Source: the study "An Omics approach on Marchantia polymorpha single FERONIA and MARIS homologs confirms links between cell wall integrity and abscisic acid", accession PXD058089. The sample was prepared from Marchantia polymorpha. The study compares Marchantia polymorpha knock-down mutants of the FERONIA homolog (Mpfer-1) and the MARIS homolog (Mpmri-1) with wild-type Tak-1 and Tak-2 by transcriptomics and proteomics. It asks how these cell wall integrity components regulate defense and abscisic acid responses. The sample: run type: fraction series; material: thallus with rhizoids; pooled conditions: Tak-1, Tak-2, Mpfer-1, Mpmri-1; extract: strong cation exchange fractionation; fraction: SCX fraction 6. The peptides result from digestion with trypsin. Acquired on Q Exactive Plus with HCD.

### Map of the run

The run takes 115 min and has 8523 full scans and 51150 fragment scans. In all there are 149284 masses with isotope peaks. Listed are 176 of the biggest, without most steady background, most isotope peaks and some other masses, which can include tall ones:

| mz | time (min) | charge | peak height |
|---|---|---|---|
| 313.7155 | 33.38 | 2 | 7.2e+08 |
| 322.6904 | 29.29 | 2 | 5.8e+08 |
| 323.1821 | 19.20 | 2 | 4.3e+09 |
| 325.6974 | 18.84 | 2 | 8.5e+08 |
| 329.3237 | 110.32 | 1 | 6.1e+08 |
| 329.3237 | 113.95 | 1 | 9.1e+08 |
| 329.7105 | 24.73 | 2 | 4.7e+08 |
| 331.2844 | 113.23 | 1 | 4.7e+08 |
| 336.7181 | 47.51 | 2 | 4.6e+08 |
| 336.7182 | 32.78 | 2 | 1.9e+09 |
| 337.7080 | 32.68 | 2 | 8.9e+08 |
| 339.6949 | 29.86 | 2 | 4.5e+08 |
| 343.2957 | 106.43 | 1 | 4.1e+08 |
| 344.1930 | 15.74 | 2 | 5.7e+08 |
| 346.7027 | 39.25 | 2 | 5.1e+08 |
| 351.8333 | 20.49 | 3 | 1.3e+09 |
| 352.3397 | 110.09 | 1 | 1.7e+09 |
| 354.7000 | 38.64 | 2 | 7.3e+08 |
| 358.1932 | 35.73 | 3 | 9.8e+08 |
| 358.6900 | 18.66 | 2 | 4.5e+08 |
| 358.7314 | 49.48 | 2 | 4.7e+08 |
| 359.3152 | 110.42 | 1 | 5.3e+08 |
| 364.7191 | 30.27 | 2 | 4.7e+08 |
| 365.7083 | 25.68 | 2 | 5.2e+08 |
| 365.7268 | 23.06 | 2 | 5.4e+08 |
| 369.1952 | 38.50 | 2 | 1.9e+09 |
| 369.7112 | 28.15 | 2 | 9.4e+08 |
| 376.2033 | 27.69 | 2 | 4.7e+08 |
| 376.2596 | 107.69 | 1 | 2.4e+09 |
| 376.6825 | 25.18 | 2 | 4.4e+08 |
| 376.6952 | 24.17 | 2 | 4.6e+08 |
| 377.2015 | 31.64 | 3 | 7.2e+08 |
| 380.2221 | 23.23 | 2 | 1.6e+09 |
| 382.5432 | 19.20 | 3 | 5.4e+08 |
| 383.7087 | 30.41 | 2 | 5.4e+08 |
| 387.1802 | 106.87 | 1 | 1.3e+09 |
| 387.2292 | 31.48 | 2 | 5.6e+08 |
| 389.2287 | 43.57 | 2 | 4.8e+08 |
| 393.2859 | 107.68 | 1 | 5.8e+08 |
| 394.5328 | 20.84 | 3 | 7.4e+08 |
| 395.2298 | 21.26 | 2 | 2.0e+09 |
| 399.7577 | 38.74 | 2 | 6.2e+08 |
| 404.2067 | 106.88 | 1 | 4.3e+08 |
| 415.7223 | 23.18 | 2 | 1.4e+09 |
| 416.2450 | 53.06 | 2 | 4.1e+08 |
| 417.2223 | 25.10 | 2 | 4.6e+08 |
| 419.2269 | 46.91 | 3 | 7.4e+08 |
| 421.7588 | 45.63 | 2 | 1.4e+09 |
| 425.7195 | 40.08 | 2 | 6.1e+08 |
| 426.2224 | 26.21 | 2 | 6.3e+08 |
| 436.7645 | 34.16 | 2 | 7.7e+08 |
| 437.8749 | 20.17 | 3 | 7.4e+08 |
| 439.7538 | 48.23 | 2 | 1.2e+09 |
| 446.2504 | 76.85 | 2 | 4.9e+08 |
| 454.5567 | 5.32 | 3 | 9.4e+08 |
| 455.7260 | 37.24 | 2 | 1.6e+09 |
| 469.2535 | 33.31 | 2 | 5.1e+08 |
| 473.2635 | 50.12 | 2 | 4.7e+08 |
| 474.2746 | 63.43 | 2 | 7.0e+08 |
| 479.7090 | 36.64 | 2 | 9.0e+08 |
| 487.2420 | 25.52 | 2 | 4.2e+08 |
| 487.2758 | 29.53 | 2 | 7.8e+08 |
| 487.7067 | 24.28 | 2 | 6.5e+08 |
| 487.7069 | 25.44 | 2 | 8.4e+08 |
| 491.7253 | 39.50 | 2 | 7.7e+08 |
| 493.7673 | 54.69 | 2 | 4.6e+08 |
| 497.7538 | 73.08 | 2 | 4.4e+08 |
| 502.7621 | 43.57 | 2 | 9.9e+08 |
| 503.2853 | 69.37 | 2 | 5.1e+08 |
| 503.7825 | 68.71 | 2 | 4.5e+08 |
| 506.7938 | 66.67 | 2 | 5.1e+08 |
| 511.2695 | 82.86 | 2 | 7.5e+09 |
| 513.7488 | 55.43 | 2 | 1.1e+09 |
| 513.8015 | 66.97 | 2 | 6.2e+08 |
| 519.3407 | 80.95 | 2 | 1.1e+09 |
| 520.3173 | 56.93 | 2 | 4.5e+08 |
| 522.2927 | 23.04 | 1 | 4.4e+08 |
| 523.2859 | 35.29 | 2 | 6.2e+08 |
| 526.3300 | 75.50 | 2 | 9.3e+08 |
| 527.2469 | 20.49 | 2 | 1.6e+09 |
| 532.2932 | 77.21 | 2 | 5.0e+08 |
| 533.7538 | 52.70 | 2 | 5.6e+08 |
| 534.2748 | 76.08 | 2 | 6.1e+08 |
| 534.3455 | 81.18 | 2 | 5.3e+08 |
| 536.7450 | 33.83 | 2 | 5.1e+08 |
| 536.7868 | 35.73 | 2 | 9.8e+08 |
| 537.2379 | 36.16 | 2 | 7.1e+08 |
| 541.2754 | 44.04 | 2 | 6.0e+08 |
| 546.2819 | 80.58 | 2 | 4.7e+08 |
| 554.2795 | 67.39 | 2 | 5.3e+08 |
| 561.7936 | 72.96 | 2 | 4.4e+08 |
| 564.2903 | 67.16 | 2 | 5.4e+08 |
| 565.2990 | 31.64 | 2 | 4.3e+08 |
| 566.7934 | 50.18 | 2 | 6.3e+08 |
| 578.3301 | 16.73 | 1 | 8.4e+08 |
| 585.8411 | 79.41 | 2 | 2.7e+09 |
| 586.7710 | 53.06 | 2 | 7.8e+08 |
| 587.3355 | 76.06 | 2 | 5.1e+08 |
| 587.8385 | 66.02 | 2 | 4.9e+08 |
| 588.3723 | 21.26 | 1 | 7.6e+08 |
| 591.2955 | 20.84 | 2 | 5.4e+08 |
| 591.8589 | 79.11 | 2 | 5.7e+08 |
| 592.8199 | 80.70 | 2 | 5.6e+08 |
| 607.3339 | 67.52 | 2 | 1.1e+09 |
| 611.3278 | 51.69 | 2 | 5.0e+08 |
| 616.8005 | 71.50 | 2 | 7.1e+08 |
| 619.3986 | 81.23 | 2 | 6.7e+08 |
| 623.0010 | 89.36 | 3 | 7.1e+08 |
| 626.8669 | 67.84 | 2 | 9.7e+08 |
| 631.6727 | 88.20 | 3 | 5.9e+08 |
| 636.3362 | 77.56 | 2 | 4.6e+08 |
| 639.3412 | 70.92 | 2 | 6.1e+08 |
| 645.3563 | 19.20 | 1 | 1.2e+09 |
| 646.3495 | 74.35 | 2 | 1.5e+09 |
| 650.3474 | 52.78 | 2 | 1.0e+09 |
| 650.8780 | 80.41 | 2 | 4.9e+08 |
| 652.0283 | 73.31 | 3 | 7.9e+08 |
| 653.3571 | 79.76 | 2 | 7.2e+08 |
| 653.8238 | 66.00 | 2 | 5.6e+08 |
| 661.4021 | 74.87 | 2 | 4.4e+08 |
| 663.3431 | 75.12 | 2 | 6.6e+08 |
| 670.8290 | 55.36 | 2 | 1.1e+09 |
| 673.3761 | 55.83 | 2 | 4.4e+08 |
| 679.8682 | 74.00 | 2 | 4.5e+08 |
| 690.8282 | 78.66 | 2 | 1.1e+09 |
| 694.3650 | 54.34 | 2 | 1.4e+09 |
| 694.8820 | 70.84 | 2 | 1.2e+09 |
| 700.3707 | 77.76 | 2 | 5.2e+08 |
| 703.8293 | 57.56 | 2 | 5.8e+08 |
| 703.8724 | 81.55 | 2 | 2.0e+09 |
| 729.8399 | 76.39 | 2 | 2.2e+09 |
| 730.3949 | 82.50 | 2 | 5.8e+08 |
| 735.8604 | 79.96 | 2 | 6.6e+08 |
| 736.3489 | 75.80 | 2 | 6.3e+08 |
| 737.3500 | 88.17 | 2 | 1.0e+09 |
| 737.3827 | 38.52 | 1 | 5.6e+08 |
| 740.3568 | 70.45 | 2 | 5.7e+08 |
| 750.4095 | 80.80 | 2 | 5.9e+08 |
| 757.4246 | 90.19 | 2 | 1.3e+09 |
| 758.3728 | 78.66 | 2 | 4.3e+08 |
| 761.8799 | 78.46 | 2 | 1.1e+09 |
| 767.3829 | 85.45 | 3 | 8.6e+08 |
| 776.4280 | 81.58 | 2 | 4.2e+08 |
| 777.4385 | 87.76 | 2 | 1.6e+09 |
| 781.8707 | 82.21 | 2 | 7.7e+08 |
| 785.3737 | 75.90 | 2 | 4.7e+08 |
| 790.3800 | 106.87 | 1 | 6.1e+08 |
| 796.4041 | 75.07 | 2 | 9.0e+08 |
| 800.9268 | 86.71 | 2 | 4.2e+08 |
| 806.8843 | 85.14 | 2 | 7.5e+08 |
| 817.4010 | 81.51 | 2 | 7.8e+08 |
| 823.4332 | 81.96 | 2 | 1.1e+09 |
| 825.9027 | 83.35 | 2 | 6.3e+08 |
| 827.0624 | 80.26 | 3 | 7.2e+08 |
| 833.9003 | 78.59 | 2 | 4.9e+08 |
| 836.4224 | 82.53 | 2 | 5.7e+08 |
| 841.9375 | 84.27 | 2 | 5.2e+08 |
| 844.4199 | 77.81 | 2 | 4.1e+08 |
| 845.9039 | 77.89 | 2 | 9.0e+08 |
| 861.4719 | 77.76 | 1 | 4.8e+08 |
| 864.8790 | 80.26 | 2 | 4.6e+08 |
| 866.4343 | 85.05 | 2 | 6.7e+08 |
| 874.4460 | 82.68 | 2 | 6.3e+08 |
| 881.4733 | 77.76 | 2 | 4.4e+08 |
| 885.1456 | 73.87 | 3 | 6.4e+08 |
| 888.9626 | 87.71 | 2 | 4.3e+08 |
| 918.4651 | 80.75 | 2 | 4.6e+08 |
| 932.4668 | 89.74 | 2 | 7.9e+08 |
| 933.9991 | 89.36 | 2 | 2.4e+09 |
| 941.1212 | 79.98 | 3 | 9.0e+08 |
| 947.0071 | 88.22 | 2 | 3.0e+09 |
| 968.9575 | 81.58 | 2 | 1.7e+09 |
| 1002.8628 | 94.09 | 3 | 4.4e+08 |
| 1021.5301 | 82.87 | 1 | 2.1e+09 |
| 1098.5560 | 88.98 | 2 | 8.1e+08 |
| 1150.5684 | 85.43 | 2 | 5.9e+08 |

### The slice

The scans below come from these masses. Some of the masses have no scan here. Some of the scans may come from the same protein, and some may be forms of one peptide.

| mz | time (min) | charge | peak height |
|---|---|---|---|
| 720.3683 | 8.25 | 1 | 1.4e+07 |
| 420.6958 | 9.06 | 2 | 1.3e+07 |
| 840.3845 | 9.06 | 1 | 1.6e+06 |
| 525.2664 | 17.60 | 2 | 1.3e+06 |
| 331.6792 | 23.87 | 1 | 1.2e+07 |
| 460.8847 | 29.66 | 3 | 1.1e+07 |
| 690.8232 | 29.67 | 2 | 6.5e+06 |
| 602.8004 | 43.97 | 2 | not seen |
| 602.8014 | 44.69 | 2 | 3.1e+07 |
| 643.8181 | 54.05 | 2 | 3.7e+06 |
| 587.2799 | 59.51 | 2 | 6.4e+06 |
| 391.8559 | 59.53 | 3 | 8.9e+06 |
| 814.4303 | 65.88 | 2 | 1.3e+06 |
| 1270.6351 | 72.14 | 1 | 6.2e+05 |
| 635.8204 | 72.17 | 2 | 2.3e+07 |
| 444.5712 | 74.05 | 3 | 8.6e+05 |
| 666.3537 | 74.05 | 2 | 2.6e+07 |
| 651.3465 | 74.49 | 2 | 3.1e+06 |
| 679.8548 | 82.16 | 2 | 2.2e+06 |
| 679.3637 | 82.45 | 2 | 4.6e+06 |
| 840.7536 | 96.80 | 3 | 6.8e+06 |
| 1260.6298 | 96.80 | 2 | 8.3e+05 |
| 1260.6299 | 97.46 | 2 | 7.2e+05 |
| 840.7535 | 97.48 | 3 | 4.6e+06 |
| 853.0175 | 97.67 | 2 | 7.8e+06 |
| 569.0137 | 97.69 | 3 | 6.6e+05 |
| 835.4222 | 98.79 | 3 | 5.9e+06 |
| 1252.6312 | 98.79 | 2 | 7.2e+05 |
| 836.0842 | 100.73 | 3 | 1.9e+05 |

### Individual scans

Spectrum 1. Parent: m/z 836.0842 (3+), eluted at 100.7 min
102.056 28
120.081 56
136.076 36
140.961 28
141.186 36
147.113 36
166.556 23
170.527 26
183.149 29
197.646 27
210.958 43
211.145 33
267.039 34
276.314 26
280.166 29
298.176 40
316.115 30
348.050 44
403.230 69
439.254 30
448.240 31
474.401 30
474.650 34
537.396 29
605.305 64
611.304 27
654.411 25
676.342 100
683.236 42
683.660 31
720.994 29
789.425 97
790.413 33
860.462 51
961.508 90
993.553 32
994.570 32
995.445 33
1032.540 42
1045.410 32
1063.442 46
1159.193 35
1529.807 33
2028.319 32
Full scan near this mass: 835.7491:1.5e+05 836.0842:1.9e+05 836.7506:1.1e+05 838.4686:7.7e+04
Assignment: N[+0.9840]AEASGNSLMSPISIATALAMAGAGAK picked at isotope +1
Probability: 80%
Competing matches: NAEASGN[+0.9840]SLMSPISIATALAMAGAGAK picked at isotope +1 - 5%
Assigned peaks, taking the likeliest candidate: 102.056 (imm(E)); 147.113 (y1+); 280.166 (int(SPI-H2O)); 298.176 (int(SPI)); 316.115 (b3+); 403.230 (y5+); 605.305 (y7+); 676.342 (y8+); 789.425 (y9+); 860.462 (y10+); 961.508 (y11+); 1032.540 (y12+); 1045.410 (b11-H2O+); 1063.442 (b11+); 1529.807 (y17+)

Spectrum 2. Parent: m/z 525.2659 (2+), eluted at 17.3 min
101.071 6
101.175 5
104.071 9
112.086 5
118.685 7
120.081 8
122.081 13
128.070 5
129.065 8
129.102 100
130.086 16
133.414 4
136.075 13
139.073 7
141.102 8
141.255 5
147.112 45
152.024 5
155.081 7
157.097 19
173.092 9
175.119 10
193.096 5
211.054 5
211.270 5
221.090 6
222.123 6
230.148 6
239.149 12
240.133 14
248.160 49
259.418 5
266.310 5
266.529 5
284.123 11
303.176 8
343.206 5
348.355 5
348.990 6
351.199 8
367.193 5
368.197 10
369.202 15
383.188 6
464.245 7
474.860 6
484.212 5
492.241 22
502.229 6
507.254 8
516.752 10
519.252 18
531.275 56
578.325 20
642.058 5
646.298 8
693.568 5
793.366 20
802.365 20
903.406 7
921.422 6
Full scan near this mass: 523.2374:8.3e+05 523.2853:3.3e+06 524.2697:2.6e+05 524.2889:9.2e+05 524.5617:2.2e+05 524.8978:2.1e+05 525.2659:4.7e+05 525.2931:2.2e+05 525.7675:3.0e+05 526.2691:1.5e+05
Assignment: KQFDPADTK
Probability: 99%
Assigned peaks: 101.071 (imm(Q)); 120.081 (imm(F)); 129.102 (y1-H2O+); 130.086 (y1-NH3+); 147.112 (y1+); 230.148 (y2-H2O+); 239.149 (b2-H2O+); 240.133 (b2-NH3+); 248.160 (y2+); 284.123 (int(DPA)); 502.229 (b4-NH3+); 516.752 (precursor-NH3++); 519.252 (b4+); 531.275 (y5+); 646.298 (y6+); 793.366 (y7+); 802.365 (b7+); 903.406 (b8+); 921.422 (y8+)

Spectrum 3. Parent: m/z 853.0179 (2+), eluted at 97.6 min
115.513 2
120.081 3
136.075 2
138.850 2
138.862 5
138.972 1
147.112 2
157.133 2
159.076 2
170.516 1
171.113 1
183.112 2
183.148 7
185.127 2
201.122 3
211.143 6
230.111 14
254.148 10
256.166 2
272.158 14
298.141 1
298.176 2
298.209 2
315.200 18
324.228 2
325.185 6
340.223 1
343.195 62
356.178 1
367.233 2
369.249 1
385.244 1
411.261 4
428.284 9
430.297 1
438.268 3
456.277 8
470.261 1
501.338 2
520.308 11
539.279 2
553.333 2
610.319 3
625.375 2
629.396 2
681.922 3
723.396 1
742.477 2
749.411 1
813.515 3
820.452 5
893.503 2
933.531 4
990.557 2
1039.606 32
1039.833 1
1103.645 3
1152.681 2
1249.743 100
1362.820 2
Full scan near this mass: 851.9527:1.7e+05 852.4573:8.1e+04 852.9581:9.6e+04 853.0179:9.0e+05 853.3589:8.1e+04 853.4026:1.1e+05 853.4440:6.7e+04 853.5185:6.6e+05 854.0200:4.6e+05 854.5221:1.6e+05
Assignment: ISAAIPIPEALQALGLK
Probability: 99%
Assigned peaks: 147.112 (y1+); 157.133 (int(AI-CO)); 159.076 (int(SA)); 171.113 (int(LG)); 183.112 (b2-H2O+); 183.148 (int(IP-CO)); 185.127 (int(AI)); 201.122 (b2+); 211.143 (int(IP)); 230.111 (int(SAA)); 254.148 (b3-H2O+); 256.166 (int(AAI)); 272.158 (b3+); 315.200 (a4+); 324.228 (int(IPI)); 325.185 (b4-H2O+); 343.195 (b4+); 428.284 (a5+); 430.297 (y4+); 438.268 (b5-H2O+); 456.277 (b5+); 501.338 (y5+); 520.308 (y10++); 539.279 (int(PEALQ)); 553.333 (b6+); 610.319 (int(PEALQA)); 625.375 (y12++); 629.396 (y6+); 681.922 (y13++); 742.477 (y7+); 813.515 (y8+); 1039.606 (y10+); 1152.681 (y11+); 1249.743 (y12+); 1362.820 (y13+)

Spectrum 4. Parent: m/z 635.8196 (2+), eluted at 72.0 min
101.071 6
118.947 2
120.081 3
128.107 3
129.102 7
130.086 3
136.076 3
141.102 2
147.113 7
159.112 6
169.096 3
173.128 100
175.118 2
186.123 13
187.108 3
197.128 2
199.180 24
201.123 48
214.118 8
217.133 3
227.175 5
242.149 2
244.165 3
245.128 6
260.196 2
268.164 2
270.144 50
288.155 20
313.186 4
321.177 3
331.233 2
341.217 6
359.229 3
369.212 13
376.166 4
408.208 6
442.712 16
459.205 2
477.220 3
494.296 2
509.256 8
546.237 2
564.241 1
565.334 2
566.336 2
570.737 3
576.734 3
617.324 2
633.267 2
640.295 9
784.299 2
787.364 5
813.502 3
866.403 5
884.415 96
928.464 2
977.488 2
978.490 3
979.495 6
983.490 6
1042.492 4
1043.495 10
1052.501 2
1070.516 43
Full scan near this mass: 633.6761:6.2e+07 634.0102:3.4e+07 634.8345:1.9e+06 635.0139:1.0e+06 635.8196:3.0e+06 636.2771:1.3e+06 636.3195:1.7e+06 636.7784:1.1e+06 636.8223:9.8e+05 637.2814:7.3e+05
Assignment: TVSVPFMTSSSK
Probability: 99%
Assigned peaks: 120.081 (imm(F)); 129.102 (y1-H2O+); 130.086 (y1-NH3+); 147.113 (y1+); 159.112 (int(VS-CO)); 169.096 (int(VS-H2O)); 173.128 (a2+); 187.108 (int(VS)); 197.128 (int(VP)); 201.123 (b2+); 217.133 (int(PF-CO)); 245.128 (int(PF)); 270.144 (b3-H2O+); 288.155 (b3+); 321.177 (y3+); 369.212 (b4-H2O+); 376.166 (int(PFM)); 408.208 (y4+); 442.712 (y8++); 509.256 (y5+); 640.295 (y6+); 787.364 (y7+); 866.403 (y8-H2O+); 884.415 (y8+); 983.490 (y9+); 1052.501 (y10-H2O+); 1070.516 (y10+)

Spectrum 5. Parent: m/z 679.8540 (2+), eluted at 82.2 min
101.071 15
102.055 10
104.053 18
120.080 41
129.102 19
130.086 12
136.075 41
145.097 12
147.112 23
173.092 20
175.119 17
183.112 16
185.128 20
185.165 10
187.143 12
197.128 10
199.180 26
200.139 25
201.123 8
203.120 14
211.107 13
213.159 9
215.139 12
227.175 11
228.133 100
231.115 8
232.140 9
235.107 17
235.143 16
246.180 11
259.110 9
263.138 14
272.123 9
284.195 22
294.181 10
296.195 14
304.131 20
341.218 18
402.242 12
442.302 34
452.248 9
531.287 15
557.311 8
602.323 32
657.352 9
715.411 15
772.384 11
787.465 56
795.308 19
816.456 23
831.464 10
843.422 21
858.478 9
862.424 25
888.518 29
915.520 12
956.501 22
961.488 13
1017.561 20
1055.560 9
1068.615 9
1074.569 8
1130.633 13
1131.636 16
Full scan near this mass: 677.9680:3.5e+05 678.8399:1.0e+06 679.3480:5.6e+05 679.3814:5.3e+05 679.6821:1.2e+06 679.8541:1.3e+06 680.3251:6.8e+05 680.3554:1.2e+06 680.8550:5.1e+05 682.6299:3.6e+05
Assignment: TAMVLAN[+0.9840]SLYFK
Probability: 98%
Assigned peaks: 104.053 (imm(M)); 120.080 (imm(F)); 129.102 (y1-H2O+); 130.086 (y1-NH3+); 136.075 (imm(Y)); 145.097 (a2+); 147.112 (y1+); 173.092 (b2+); 284.195 (int(VLA)); 294.181 (y2+); 304.131 (b3+); 657.352 (y5+); 772.384 (y6+); 843.422 (y7+); 956.501 (y8+); 1055.560 (y9+)

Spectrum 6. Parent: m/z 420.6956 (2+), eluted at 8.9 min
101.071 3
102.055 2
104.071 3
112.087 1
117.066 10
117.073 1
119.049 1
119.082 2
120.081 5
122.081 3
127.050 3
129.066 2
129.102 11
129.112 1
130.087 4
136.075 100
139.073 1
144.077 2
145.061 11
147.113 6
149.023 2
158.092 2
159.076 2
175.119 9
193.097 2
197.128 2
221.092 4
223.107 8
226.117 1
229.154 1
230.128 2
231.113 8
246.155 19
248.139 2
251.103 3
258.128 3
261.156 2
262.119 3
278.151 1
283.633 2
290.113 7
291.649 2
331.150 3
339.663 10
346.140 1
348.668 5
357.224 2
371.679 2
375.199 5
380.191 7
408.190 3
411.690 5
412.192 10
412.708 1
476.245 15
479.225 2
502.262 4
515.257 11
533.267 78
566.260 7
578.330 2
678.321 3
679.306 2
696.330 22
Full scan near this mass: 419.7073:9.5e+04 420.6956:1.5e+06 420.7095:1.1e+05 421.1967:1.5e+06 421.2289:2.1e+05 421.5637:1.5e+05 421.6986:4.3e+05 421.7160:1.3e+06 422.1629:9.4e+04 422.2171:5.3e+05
Assignment: GSYGTEAR
Probability: 99%
Assigned peaks: 102.055 (imm(E)); 112.087 (imm(R-NH3)); 117.066 (a2+); 127.050 (b2-H2O+); 129.112 (imm(R)); 136.075 (imm(Y)); 145.061 (b2+); 158.092 (y1-NH3+); 159.076 (int(GT)); 175.119 (y1+); 193.097 (int(YG-CO)); 221.092 (int(YG)); 223.107 (int(SY-CO)); 246.155 (y2+); 251.103 (int(SY)); 258.128 (y5-H2O++); 290.113 (b3-H2O+); 339.663 (y6-H2O++); 348.668 (y6++); 375.199 (y3+); 411.690 (precursor-H2O++); 476.245 (y4+); 515.257 (y5-H2O+); 533.267 (y5+); 678.321 (y6-H2O+); 679.306 (y6-NH3+); 696.330 (y6+)

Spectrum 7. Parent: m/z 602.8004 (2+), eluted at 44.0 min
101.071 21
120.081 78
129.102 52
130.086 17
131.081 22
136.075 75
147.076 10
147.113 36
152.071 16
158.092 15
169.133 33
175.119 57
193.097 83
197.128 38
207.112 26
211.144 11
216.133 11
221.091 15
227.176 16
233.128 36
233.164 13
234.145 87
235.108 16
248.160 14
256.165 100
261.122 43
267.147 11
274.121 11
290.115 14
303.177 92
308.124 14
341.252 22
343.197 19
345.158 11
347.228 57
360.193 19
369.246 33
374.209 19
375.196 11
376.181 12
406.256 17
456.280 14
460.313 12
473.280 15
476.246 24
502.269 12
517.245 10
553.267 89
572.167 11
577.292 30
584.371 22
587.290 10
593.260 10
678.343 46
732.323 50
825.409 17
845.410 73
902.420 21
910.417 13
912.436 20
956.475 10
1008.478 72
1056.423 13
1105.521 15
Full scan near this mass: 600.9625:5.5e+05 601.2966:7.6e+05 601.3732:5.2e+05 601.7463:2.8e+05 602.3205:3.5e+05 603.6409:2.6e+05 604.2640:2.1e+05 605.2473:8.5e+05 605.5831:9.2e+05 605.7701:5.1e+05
Assignment: VPYLQGEDQR
Probability: 99%
Assigned peaks: 101.071 (imm(Q)); 136.075 (imm(Y)); 158.092 (y1-NH3+); 169.133 (a2+); 175.119 (y1+); 197.128 (b2+); 303.177 (y2+); 360.193 (b3+); 374.209 (int(PYL)); 473.280 (b4+); 502.269 (int(PYLQ)); 553.267 (y9++); 732.323 (y6+); 845.410 (y7+); 902.420 (b8+); 1008.478 (y8+); 1105.521 (y9+)

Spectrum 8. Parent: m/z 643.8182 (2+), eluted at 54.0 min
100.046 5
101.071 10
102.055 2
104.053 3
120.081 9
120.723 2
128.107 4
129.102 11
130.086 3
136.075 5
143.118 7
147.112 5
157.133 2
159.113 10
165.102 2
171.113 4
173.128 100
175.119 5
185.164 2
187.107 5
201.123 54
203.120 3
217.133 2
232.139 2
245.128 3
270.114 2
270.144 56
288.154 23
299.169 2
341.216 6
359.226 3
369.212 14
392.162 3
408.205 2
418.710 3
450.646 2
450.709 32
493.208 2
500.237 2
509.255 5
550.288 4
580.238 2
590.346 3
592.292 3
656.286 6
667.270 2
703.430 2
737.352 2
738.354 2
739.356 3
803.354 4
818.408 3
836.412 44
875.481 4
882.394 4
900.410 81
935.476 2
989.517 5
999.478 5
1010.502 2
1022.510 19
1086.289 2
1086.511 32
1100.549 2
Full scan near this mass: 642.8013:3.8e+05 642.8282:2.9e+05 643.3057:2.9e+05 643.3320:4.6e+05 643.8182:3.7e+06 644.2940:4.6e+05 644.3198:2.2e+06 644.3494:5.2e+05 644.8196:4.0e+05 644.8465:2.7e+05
Against scan 4, the neutral mass is about 16.00 Da heavier. Recurring here: scan 4's b2+, b3+, y1+, y4+ and y5+. Shifted by that mass, divided by the ion's charge: scan 4's y6+ to 656.286, y7+ to 803.354, y8+ to 900.410, y8++ to 450.709, y9+ to 999.478.
Assignment: TVSVPFM[+15.9949]TSSSK
Probability: 99%
Assigned peaks: 104.053 (imm(M)); 120.081 (imm(F)); 129.102 (y1-H2O+); 130.086 (y1-NH3+); 147.112 (y1+); 159.113 (int(VS-CO)); 173.128 (a2+); 187.107 (int(VS)); 201.123 (b2+); 217.133 (int(PF-CO)); 245.128 (int(PF)); 270.144 (b3-H2O+); 288.154 (b3+); 369.212 (b4-H2O+); 392.162 (int(PFM[+15.9949])); 408.205 (y4+); 418.710 (y8-CH4SO++); 450.709 (y8++); 493.208 (int(PFM[+15.9949]T)); 509.255 (y5+); 580.238 (int(PFM[+15.9949]TS)); 592.292 (y6-CH4SO+); 656.286 (y6+); 667.270 (int(PFM[+15.9949]TSS)); 739.356 (y7-CH4SO+); 803.354 (y7+); 836.412 (y8-CH4SO+); 882.394 (y8-H2O+); 900.410 (y8+); 935.476 (y9-CH4SO+); 999.478 (y9+); 1022.510 (y10-CH4SO+); 1086.511 (y10+)
Likely also present: GLQNGDLATSAIK, charge 2, m/z 644.35; its peaks: 171.113 (b2+); 299.169 (b3+); 590.346 (y6+); 703.430 (y7+); 875.481 (y9+); 989.517 (y10+)

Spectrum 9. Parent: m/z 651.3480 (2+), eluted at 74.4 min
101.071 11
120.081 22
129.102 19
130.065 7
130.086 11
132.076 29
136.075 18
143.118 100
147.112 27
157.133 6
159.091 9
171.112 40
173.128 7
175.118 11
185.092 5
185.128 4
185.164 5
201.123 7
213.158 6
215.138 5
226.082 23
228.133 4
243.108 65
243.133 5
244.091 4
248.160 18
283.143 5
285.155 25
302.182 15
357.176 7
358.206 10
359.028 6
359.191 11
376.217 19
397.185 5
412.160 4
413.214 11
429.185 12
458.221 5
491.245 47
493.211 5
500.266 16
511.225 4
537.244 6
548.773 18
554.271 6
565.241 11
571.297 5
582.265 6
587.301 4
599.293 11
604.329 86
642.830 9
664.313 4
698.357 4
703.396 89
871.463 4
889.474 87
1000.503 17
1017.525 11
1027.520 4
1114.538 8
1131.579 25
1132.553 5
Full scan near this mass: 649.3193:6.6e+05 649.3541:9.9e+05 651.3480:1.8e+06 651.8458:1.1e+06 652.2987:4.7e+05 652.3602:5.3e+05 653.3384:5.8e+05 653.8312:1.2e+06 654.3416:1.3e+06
Assignment: GINQWVLDQTK
Probability: 99%
Assigned peaks: 101.071 (imm(Q)); 129.102 (y1-H2O+); 130.086 (y1-NH3+); 143.118 (a2+); 147.112 (y1+); 159.091 (imm(W)); 171.112 (b2+); 185.164 (int(VL-CO)); 213.158 (int(VL)); 228.133 (int(IN)); 243.108 (int(NQ)); 244.091 (int(DQ)); 248.160 (y2+); 285.155 (b3+); 357.176 (int(LDQ)); 358.206 (y3-H2O+); 359.191 (y3-NH3+); 376.217 (y3+); 413.214 (b4+); 429.185 (int(NQW)); 458.221 (int(LDQT)); 491.245 (y4+); 500.266 (y8-H2O++); 571.297 (a5+); 582.265 (b5-NH3+); 587.301 (y5-NH3+); 599.293 (b5+); 604.329 (y5+); 642.830 (precursor-NH3++); 698.357 (b6+); 703.396 (y6+); 871.463 (y7-H2O+); 889.474 (y7+); 1000.503 (y8-NH3+); 1017.525 (y8+); 1131.579 (y9+)

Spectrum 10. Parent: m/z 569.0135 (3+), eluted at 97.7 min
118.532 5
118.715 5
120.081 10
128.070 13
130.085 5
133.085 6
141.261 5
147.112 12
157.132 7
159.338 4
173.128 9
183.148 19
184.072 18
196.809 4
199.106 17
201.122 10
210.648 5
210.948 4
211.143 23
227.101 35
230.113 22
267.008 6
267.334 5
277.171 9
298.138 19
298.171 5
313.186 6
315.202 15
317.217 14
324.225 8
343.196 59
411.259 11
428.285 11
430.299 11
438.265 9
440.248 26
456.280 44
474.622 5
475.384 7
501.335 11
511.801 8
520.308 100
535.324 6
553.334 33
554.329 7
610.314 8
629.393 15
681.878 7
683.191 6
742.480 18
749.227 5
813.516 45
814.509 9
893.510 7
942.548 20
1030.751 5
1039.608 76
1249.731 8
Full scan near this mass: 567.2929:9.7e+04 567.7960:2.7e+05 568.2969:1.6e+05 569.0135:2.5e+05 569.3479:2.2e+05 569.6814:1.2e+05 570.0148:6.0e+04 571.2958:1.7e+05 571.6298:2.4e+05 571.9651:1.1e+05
The same neutral mass as scan 3, in a different charge state and at about the same time. Shared peaks include scan 3's y4+, y5+, y6+, y7+, y8+, y10+, y10++ and y12+.
Assignment: ISAAIPIPEALQALGLK
Probability: 99%
Assigned peaks: 130.085 (y1-NH3+); 147.112 (y1+); 173.128 (a2+); 183.148 (int(IP-CO)); 199.106 (int(PE-CO)); 201.122 (b2+); 211.143 (int(IP)); 227.101 (int(PE)); 230.113 (int(SAA)); 298.138 (int(PEA)); 313.186 (int(ALQ)); 315.202 (y6++); 317.217 (y3+); 324.225 (int(IPI)); 343.196 (b4+); 428.285 (a5+); 430.299 (y4+); 438.265 (b5-H2O+); 456.280 (b5+); 501.335 (y5+); 511.801 (y10-NH3++); 520.308 (y10++); 535.324 (b6-H2O+); 553.334 (b6+); 610.314 (int(PEALQA)); 629.393 (y6+); 742.480 (y7+); 813.516 (y8+); 942.548 (y9+); 1039.608 (y10+); 1249.731 (y12+)

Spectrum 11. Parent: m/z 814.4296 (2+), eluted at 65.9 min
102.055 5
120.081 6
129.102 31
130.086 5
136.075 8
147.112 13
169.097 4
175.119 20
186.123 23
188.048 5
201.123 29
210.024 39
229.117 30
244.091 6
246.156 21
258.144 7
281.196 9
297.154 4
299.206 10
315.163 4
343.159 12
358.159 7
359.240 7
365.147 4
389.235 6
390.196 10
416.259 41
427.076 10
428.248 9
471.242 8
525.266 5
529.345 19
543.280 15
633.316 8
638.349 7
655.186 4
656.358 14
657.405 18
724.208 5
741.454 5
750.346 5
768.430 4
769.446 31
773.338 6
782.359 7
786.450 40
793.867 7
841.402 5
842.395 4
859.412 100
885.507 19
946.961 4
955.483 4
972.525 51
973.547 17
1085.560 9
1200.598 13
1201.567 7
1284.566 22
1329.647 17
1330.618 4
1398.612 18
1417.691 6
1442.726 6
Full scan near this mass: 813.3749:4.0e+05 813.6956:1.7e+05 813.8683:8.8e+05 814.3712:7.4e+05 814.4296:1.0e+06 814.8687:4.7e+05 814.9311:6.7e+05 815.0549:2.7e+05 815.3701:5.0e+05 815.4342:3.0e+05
Assignment: GKIEDLLPEGSVNEK
Probability: 99%
Assigned peaks: 102.055 (imm(E)); 129.102 (y1-H2O+); 130.086 (y1-NH3+); 147.112 (y1+); 169.097 (b2-NH3+); 186.123 (b2+); 258.144 (y2-H2O+); 281.196 (b3-H2O+); 299.206 (b3+); 343.159 (int(VNE)); 358.159 (int(IED)); 390.196 (y3+); 428.248 (b4+); 471.242 (int(IEDL)); 525.266 (b5-H2O+); 543.280 (b5+); 633.316 (y6+); 638.349 (b6-H2O+); 656.358 (b6+); 769.446 (b7+); 841.402 (y8-H2O+); 859.412 (y8+); 1200.598 (y11+); 1329.647 (y12+); 1442.726 (y13+)

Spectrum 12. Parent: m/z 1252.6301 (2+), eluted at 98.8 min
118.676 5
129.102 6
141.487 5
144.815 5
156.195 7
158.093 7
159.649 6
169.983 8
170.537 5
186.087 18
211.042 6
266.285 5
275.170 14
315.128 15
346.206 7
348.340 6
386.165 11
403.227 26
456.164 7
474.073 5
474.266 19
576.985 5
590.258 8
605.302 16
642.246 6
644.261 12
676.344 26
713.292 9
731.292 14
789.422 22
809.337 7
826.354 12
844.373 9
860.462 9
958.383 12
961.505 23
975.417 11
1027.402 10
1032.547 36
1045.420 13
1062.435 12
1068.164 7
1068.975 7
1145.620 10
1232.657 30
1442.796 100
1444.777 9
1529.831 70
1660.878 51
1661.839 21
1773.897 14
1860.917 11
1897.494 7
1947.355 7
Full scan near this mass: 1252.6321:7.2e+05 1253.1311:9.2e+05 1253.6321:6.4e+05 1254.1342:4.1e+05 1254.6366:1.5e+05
Assignment: NAEASGNSLMSPISIATALAMAGAGAK
Probability: 99%
Assigned peaks: 129.102 (y1-H2O+); 158.093 (a2+); 186.087 (b2+); 275.170 (y3+); 315.128 (b3+); 346.206 (y4+); 386.165 (b4+); 403.227 (y5+); 456.164 (b5-NH3+); 474.266 (y6+); 605.302 (y7+); 644.261 (b7+); 676.344 (y8+); 731.292 (b8+); 789.422 (y9+); 826.354 (b9-H2O+); 844.373 (b9+); 860.462 (y10+); 958.383 (b10-NH3+); 961.505 (y11+); 975.417 (b10+); 1032.547 (y12+); 1045.420 (b11-NH3+); 1062.435 (b11+); 1145.620 (y13+); 1232.657 (y14+); 1442.796 (y16+); 1529.831 (y17+); 1660.878 (y18+)

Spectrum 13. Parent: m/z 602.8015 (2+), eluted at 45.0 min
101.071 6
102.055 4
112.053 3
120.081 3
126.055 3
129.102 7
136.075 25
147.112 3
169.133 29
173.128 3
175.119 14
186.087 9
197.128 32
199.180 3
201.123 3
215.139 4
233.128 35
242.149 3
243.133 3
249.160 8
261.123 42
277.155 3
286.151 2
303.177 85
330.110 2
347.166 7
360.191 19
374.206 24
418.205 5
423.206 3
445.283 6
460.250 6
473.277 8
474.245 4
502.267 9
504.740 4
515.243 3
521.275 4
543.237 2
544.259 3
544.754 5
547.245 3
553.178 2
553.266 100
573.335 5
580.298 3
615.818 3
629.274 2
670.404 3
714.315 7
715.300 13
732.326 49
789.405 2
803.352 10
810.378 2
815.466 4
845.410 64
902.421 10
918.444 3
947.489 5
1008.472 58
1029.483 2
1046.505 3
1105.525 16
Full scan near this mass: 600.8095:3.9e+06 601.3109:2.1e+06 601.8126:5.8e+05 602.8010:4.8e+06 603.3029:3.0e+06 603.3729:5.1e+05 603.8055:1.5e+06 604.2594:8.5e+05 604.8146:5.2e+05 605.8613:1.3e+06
The same precursor as scan 7. The peaks in common include scan 7's b8+, y1+, y2+, y6+, y7+, y8+, y9+ and y9++.
Assignment: VPYLQGEDQR
Probability: 99%
Assigned peaks: 101.071 (imm(Q)); 102.055 (imm(E)); 136.075 (imm(Y)); 169.133 (a2+); 175.119 (y1+); 186.087 (int(QG)); 197.128 (b2+); 233.128 (int(PY-CO)); 242.149 (int(LQ)); 249.160 (int(YL-CO)); 261.123 (int(PY)); 277.155 (int(YL)); 286.151 (y2-NH3+); 303.177 (y2+); 360.191 (b3+); 374.206 (int(PYL)); 418.205 (y3+); 423.206 (y7++); 445.283 (a4+); 473.277 (b4+); 502.267 (int(PYLQ)); 504.740 (y8++); 544.259 (y9-H2O++); 544.754 (y9-NH3++); 547.245 (y4+); 553.266 (y9++); 714.315 (y6-H2O+); 715.300 (y6-NH3+); 732.326 (y6+); 845.410 (y7+); 902.421 (b8+); 1008.472 (y8+); 1105.525 (y9+)

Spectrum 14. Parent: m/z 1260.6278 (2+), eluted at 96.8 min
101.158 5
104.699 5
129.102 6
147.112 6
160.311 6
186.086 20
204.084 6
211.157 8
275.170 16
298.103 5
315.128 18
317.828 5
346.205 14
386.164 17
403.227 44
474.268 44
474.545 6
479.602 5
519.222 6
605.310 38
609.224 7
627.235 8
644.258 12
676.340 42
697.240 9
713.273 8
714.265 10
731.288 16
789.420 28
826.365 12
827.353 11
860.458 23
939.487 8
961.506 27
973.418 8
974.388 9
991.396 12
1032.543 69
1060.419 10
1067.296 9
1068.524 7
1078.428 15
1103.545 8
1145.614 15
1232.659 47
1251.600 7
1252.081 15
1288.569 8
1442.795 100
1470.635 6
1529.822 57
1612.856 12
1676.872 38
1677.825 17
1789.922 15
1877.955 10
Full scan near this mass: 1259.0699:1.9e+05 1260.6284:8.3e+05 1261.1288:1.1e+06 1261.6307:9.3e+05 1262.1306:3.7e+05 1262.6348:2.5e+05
Relative to scan 12, the neutral mass is about 16.00 Da heavier. The peaks in common include scan 12's y9+, y10+, y11+, y12+, y13+, y14+, y16+ and y17+. Moved by the same mass: that scan's b10+ to 991.396, b11+ to 1078.428, y18+ to 1676.872.
Assignment: NAEASGNSLM[+15.9949]SPISIATALAMAGAGAK
Probability: 99%
Assigned peaks: 129.102 (y1-H2O+); 147.112 (y1+); 186.086 (b2+); 275.170 (y3+); 298.103 (b3-NH3+); 315.128 (b3+); 346.205 (y4+); 386.164 (b4+); 403.227 (y5+); 474.268 (y6+); 605.310 (y7+); 627.235 (b7-NH3+); 644.258 (b7+); 676.340 (y8+); 713.273 (b8-H2O+); 714.265 (b8-NH3+); 731.288 (b8+); 789.420 (y9+); 826.365 (b9-H2O+); 827.353 (b9-NH3+); 860.458 (y10+); 961.506 (y11+); 974.388 (b10-NH3+); 991.396 (b10+); 1032.543 (y12+); 1060.419 (b11-H2O+); 1078.428 (b11+); 1103.545 (y24++); 1145.614 (y13+); 1232.659 (y14+); 1251.600 (precursor-H2O++); 1288.569 (b13+); 1442.795 (y16+); 1529.822 (y17+); 1612.856 (y18-CH4SO+); 1676.872 (y18+); 1789.922 (y19+)

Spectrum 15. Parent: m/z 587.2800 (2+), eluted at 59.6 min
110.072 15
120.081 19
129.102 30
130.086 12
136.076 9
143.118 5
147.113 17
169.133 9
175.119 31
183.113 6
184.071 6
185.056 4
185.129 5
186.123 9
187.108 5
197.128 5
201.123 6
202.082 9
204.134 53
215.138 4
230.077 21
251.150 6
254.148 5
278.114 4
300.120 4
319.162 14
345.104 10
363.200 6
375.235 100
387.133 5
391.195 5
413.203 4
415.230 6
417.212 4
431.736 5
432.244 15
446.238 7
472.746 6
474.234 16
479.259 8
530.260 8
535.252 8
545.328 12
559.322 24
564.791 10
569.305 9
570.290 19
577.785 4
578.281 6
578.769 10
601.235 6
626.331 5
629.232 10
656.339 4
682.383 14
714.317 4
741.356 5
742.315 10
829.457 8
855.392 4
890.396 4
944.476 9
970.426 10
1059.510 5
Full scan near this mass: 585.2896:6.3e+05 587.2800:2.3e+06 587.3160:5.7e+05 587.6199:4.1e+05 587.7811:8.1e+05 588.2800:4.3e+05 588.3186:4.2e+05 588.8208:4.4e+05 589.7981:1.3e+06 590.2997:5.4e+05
Assignment: NDDFHLLDGK
Probability: 99%
Assigned peaks: 110.072 (imm(H)); 120.081 (imm(F)); 129.102 (y1-H2O+); 130.086 (y1-NH3+); 147.113 (y1+); 186.123 (y2-H2O+); 187.108 (y2-NH3+); 202.082 (a2+); 204.134 (y2+); 230.077 (b2+); 251.150 (int(HL)); 319.162 (y3+); 345.104 (b3+); 415.230 (y7++); 432.244 (y4+); 472.746 (y8++); 479.259 (int(HLLD)); 530.260 (y9++); 545.328 (y5+); 578.281 (precursor-H2O++); 578.769 (precursor-NH3++); 601.235 (a5+); 629.232 (b5+); 682.383 (y6+); 714.317 (a6+); 742.315 (b6+); 829.457 (y7+); 855.392 (b7+); 944.476 (y8+); 970.426 (b8+); 1059.510 (y9+)

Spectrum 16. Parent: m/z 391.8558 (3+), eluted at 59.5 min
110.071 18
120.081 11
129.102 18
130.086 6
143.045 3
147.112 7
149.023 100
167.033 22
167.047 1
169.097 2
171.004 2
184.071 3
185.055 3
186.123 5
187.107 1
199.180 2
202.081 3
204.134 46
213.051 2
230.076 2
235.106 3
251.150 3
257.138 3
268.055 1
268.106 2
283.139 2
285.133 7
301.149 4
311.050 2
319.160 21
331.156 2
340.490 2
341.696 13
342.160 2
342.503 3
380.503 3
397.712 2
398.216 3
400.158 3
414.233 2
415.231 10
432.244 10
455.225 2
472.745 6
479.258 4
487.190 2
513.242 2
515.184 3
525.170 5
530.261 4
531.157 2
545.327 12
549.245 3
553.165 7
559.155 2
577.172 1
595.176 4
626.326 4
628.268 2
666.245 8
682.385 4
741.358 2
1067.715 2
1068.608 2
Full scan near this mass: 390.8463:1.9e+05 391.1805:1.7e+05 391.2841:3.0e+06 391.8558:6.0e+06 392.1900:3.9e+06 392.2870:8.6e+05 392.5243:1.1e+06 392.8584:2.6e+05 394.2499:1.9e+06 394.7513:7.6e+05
Same neutral mass as scan 15, at another charge and at about the same time. Shared peaks include scan 15's y2+, y3+, y4+, y5+, y6+, y7++, y8++ and y9++.
Assignment: NDDFHLLDGK
Probability: 99%
Assigned peaks: 110.071 (imm(H)); 120.081 (imm(F)); 129.102 (y1-H2O+); 130.086 (y1-NH3+); 147.112 (y1+); 186.123 (y2-H2O+); 187.107 (y2-NH3+); 202.081 (a2+); 204.134 (y2+); 213.051 (b2-NH3+); 230.076 (b2+); 251.150 (int(HL)); 257.138 (int(FH-CO)); 285.133 (int(FH)); 301.149 (y3-H2O+); 319.160 (y3+); 341.696 (y6++); 398.216 (int(FHL)); 400.158 (int(DFH)); 414.233 (y4-H2O+); 415.231 (y7++); 432.244 (y4+); 472.745 (y8++); 479.258 (int(HLLD)); 513.242 (int(DFHL)); 515.184 (int(DDFH)); 530.261 (y9++); 545.327 (y5+); 682.385 (y6+)

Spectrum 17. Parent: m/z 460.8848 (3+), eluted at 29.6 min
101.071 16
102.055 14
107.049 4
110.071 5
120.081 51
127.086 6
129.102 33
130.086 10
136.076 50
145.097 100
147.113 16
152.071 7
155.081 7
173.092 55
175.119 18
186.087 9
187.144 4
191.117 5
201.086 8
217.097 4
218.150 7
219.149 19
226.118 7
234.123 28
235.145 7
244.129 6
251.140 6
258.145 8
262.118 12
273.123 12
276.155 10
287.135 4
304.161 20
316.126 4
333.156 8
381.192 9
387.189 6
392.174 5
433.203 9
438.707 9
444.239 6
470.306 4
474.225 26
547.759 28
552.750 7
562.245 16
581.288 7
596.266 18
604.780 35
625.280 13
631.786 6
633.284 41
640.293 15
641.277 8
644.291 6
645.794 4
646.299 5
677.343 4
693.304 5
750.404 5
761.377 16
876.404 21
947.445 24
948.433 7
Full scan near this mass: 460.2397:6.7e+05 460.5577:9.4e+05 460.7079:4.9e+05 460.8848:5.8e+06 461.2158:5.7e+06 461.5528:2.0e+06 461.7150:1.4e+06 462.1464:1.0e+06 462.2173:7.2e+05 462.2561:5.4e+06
Assignment: TANFADKAEEER
Probability: 99%
Assigned peaks: 102.055 (imm(E)); 120.081 (imm(F)); 145.097 (a2+); 155.081 (b2-H2O+); 173.092 (b2+); 175.119 (y1+); 186.087 (int(AN)); 201.086 (int(AE)); 234.123 (int(NF-CO)); 244.129 (int(DK)); 262.118 (int(NF)); 287.135 (b3+); 304.161 (y2+); 333.156 (int(ANF)); 381.192 (y6++); 433.203 (y3+); 438.707 (y7++); 474.225 (y8++); 547.759 (y9++); 562.245 (y4+); 596.266 (y10-NH3++); 604.780 (y10++); 631.786 (y11-NH3++); 633.284 (y5+); 640.293 (y11++); 761.377 (y6+); 876.404 (y7+); 947.445 (y8+); 948.433 (b9+)

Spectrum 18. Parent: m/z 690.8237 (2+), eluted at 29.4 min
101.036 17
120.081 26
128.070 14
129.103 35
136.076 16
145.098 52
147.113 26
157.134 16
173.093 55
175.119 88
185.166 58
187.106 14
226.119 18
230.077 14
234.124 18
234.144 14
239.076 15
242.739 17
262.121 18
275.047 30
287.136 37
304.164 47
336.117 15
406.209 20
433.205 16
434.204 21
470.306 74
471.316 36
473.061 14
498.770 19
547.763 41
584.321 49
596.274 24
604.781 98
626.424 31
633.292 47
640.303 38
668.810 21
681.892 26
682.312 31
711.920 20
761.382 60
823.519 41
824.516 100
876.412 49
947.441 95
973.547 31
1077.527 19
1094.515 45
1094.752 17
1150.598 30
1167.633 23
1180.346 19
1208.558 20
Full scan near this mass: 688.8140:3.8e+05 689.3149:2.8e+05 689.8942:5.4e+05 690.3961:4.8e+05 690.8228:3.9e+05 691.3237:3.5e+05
The same neutral mass as scan 17, in a different charge state and at about the same time. Recurring here: scan 17's y3+, y5+, y6+, y7+, y8+, y9++, y10++ and y11++.
Assignment: TANFADKAEEER
Probability: 99%
Assigned peaks: 120.081 (imm(F)); 145.098 (a2+); 173.093 (b2+); 175.119 (y1+); 234.124 (int(NF-CO)); 262.121 (int(NF)); 287.136 (b3+); 304.164 (y2+); 406.209 (a4+); 433.205 (y3+); 434.204 (b4+); 547.763 (y9++); 596.274 (y10-NH3++); 604.781 (y10++); 633.292 (y5+); 640.303 (y11++); 682.312 (precursor-NH3++); 761.382 (y6+); 876.412 (y7+); 947.441 (y8+); 1094.515 (y9+); 1208.558 (y10+)

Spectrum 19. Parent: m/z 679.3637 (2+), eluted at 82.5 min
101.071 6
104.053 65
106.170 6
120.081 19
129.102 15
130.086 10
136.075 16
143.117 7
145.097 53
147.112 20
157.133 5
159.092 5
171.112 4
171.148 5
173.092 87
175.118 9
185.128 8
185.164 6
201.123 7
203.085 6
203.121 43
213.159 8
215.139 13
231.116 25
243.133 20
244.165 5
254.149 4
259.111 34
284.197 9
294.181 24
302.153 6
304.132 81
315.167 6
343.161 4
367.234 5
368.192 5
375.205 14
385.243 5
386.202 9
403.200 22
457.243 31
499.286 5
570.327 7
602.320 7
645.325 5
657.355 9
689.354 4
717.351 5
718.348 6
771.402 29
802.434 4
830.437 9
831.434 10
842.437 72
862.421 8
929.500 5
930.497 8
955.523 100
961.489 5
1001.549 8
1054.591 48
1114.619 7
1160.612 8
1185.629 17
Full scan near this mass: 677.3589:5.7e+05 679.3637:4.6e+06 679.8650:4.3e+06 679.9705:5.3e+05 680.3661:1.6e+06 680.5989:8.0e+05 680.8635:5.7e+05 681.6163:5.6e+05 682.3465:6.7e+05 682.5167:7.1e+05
Relative to scan 5, the neutral mass is about 0.98 Da lighter. Shared peaks include scan 5's b2+, b3+, y1+, y2+ and y5+. Moved by the same mass: scan 5's y6+ to 771.402, y7+ to 842.437, y8+ to 955.523, y9+ to 1054.591.
Assignment: TAMVLANSLYFK
Probability: 99%
Assigned peaks: 104.053 (imm(M)); 120.081 (imm(F)); 129.102 (y1-H2O+); 130.086 (y1-NH3+); 136.075 (imm(Y)); 145.097 (a2+); 147.112 (y1+); 157.133 (int(LA-CO)); 173.092 (b2+); 185.128 (int(LA)); 185.164 (int(VL-CO)); 201.123 (int(SL)); 203.085 (int(AM)); 203.121 (int(MV-CO)); 213.159 (int(VL)); 231.116 (int(MV)); 284.197 (int(VLA)); 294.181 (y2+); 302.153 (int(AMV)); 304.132 (b3+); 315.167 (int(NSL)); 375.205 (a4+); 386.202 (y6++); 403.200 (b4+); 457.243 (y3+); 570.327 (y4+); 657.355 (y5+); 771.402 (y6+); 842.437 (y7+); 955.523 (y8+); 1054.591 (y9+); 1185.629 (y10+)

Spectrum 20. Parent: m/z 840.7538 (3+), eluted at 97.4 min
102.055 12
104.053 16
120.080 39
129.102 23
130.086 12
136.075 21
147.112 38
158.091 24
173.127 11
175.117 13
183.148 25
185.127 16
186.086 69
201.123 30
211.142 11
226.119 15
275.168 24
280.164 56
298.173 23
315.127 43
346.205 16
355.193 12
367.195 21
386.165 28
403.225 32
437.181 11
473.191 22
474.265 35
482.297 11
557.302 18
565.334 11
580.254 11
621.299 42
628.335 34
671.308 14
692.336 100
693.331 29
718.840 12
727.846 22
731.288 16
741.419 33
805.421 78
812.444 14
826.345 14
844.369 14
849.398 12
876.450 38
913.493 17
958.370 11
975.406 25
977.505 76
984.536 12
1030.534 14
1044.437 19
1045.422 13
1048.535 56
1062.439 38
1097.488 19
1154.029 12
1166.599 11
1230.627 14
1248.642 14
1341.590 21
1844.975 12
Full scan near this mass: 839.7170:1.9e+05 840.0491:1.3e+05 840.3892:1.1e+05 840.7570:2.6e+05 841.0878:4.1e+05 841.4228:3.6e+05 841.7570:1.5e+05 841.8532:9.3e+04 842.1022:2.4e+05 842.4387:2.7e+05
The same neutral mass as scan 14, in a different charge state. A modification may sit on another residue here, which would move the fragments between the two sites. Shared peaks include scan 14's b3+, b4+, b8+, y1+, y3+, y4+, y5+ and y6+.
Assignment: NAEASGNSLMSPISIATALAM[+15.9949]AGAGAK
Probability: 99%
Assigned peaks: 102.055 (imm(E)); 104.053 (imm(M)); 129.102 (y1-H2O+); 130.086 (y1-NH3+); 147.112 (y1+); 158.091 (a2+); 183.148 (int(PI-CO)); 185.127 (int(IA)); 186.086 (b2+); 201.123 (y2-NH3+); 211.142 (int(PI)); 275.168 (y3+); 280.164 (int(SPI-H2O)); 298.173 (int(SPI)); 315.127 (b3+); 346.205 (y4+); 386.165 (b4+); 403.225 (y5+); 473.191 (b5+); 474.265 (y6+); 557.302 (y7-CH4SO+); 621.299 (y7+); 628.335 (y8-CH4SO+); 692.336 (y8+); 731.288 (b8+); 741.419 (y9-CH4SO+); 805.421 (y9+); 826.345 (b9-H2O+); 844.369 (b9+); 876.450 (y10+); 958.370 (b10-NH3+); 975.406 (b10+); 977.505 (y11+); 984.536 (y12-CH4SO+); 1030.534 (y12-H2O+); 1044.437 (b11-H2O+); 1045.422 (b11-NH3+); 1048.535 (y12+); 1062.439 (b11+); 1230.627 (y14-H2O+); 1248.642 (y14+); 1341.590 (b14-H2O+)

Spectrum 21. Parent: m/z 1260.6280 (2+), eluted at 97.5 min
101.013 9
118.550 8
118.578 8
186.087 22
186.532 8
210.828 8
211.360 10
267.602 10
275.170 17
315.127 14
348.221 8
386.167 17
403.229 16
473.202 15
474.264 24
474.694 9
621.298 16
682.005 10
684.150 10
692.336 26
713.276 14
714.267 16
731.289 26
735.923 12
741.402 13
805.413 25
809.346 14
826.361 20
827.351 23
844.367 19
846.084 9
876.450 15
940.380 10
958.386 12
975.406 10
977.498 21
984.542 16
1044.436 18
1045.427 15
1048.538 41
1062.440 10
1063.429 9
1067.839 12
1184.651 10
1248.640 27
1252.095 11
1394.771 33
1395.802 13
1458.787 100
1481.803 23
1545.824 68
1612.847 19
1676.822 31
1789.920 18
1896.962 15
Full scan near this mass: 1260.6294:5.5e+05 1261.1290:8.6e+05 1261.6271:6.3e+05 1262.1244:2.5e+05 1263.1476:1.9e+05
Same precursor as scan 14. A modification may sit on another residue here, which would move the fragments between the two sites. Recurring here: scan 14's b2+, b3+, b4+, b8+, y3+, y5+, y6+ and y19+.
Assignment: NAEASGNSLMSPISIATALAM[+15.9949]AGAGAK
Probability: 99%
Assigned peaks: 186.087 (b2+); 275.170 (y3+); 315.127 (b3+); 386.167 (b4+); 403.229 (y5+); 473.202 (b5+); 474.264 (y6+); 621.298 (y7+); 692.336 (y8+); 713.276 (b8-H2O+); 714.267 (b8-NH3+); 731.289 (b8+); 805.413 (y9+); 826.361 (b9-H2O+); 827.351 (b9-NH3+); 844.367 (b9+); 876.450 (y10+); 958.386 (b10-NH3+); 975.406 (b10+); 977.498 (y11+); 984.542 (y12-CH4SO+); 1044.436 (b11-H2O+); 1045.427 (b11-NH3+); 1048.538 (y12+); 1062.440 (b11+); 1184.651 (y14-CH4SO+); 1248.640 (y14+); 1252.095 (precursor-NH3++); 1458.787 (y16+); 1545.824 (y17+); 1789.920 (y19+)

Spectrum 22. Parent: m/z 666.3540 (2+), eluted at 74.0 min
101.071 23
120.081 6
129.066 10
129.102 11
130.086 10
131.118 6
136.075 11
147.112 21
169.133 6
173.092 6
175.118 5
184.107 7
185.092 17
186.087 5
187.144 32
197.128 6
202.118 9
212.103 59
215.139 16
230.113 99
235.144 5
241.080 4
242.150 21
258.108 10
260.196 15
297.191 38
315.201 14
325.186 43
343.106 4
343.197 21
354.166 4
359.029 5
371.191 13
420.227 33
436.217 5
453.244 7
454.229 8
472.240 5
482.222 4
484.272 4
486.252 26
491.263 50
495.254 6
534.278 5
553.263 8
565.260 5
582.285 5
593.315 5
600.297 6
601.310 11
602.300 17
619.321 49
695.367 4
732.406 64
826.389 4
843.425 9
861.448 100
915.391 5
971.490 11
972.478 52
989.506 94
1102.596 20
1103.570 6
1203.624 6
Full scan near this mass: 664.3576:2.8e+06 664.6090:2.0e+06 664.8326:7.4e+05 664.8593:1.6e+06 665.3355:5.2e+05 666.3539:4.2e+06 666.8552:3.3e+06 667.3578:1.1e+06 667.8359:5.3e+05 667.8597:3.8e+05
Assignment: GATLQEIQAC[+57.0215]LK
Probability: 99%
Assigned peaks: 101.071 (a2+); 129.066 (b2+); 129.102 (y1-H2O+); 130.086 (y1-NH3+); 147.112 (y1+); 173.092 (int(AT)); 187.144 (int(TL-CO)); 197.128 (int(TL-H2O)); 202.118 (a3+); 212.103 (b3-H2O+); 215.139 (int(TL)); 230.113 (b3+); 242.150 (int(LQ)); 258.108 (int(QE)); 260.196 (y2+); 315.201 (a4+); 325.186 (b4-H2O+); 343.197 (b4+); 371.191 (int(LQE)); 420.227 (y3+); 453.244 (b5-H2O+); 454.229 (b5-NH3+); 472.240 (int(TLQE)); 484.272 (int(LQEI)); 486.252 (y8-H2O++); 491.263 (y4+); 495.254 (y8++); 582.285 (b6-H2O+); 593.315 (y10-H2O++); 600.297 (b6+); 602.300 (y5-NH3+); 619.321 (y5+); 695.367 (b7-H2O+); 732.406 (y6+); 861.448 (y7+); 971.490 (y8-H2O+); 972.478 (y8-NH3+); 989.506 (y8+); 1102.596 (y9+)

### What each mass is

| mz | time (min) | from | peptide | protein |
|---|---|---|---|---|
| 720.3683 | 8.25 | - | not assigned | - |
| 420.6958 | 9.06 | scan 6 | GSYGTEAR | Serpin domain-containing protein (A0AAF6AJY0) |
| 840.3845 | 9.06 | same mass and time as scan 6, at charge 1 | GSYGTEAR | Serpin domain-containing protein (A0AAF6AJY0) |
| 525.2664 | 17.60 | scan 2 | KQFDPADTK | Serpin domain-containing protein (A0AAF6AJY0) |
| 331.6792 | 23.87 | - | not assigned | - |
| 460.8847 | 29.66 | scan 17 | TANFADKAEEER | Serpin domain-containing protein (A0AAF6AJY0) |
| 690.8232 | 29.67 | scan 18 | TANFADKAEEER | Serpin domain-containing protein (A0AAF6AJY0) |
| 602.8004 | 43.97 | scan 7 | VPYLQGEDQR | Serpin domain-containing protein (A0AAF6AJY0) |
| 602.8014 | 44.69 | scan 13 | VPYLQGEDQR | Serpin domain-containing protein (A0AAF6AJY0) |
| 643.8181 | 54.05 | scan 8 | TVSVPFM[+15.9949]TSSSK | Serpin domain-containing protein (A0AAF6AJY0) |
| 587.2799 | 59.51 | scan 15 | NDDFHLLDGK | Serpin domain-containing protein (A0AAF6AJY0) |
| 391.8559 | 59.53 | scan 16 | NDDFHLLDGK | Serpin domain-containing protein (A0AAF6AJY0) |
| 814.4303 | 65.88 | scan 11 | GKIEDLLPEGSVNEK | Serpin domain-containing protein (A0AAF6AJY0) |
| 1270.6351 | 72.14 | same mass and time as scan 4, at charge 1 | TVSVPFMTSSSK | Serpin domain-containing protein (A0AAF6AJY0) |
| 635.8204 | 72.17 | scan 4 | TVSVPFMTSSSK | Serpin domain-containing protein (A0AAF6AJY0) |
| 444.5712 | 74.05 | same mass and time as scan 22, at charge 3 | GATLQEIQAC[+57.0215]LK | Serpin domain-containing protein (A0AAF6AJY0) |
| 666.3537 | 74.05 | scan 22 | GATLQEIQAC[+57.0215]LK | Serpin domain-containing protein (A0AAF6AJY0) |
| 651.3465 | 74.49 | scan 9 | GINQWVLDQTK | Serpin domain-containing protein (A0AAF6AJY0) |
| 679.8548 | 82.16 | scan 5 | TAMVLAN[+0.9840]SLYFK | Serpin domain-containing protein (A0AAF6AJY0) |
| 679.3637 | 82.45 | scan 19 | TAMVLANSLYFK | Serpin domain-containing protein (A0AAF6AJY0) |
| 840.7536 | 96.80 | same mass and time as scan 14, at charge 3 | NAEASGNSLM[+15.9949]SPISIATALAMAGAGAK | Serpin domain-containing protein (A0AAF6AJY0) |
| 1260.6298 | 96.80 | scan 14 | NAEASGNSLM[+15.9949]SPISIATALAMAGAGAK | Serpin domain-containing protein (A0AAF6AJY0) |
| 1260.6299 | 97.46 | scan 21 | NAEASGNSLMSPISIATALAM[+15.9949]AGAGAK | Serpin domain-containing protein (A0AAF6AJY0) |
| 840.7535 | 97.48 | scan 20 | NAEASGNSLMSPISIATALAM[+15.9949]AGAGAK | Serpin domain-containing protein (A0AAF6AJY0) |
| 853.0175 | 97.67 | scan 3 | ISAAIPIPEALQALGLK | Serpin domain-containing protein (A0AAF6AJY0) |
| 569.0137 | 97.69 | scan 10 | ISAAIPIPEALQALGLK | Serpin domain-containing protein (A0AAF6AJY0) |
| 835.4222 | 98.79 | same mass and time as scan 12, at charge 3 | NAEASGNSLMSPISIATALAMAGAGAK | Serpin domain-containing protein (A0AAF6AJY0) |
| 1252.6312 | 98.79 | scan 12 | NAEASGNSLMSPISIATALAMAGAGAK | Serpin domain-containing protein (A0AAF6AJY0) |
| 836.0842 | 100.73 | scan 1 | N[+0.9840]AEASGNSLMSPISIATALAMAGAGAK picked at isotope +1 (uncertain) | Serpin domain-containing protein (A0AAF6AJY0) |

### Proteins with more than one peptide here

- Scans 1, 2, 3, 4, 5, 6, 7, 8, 9, 10, 11, 12, 13, 14, 15, 16, 17, 18, 19, 20, 21 and 22: 12 peptides of Serpin domain-containing protein (Mp_1g00380, A0AAF6AJY0). These scans cover residues 25-63, 117-136, 138-175, 180-210, 224-233 and 283-299 of its 393 residues.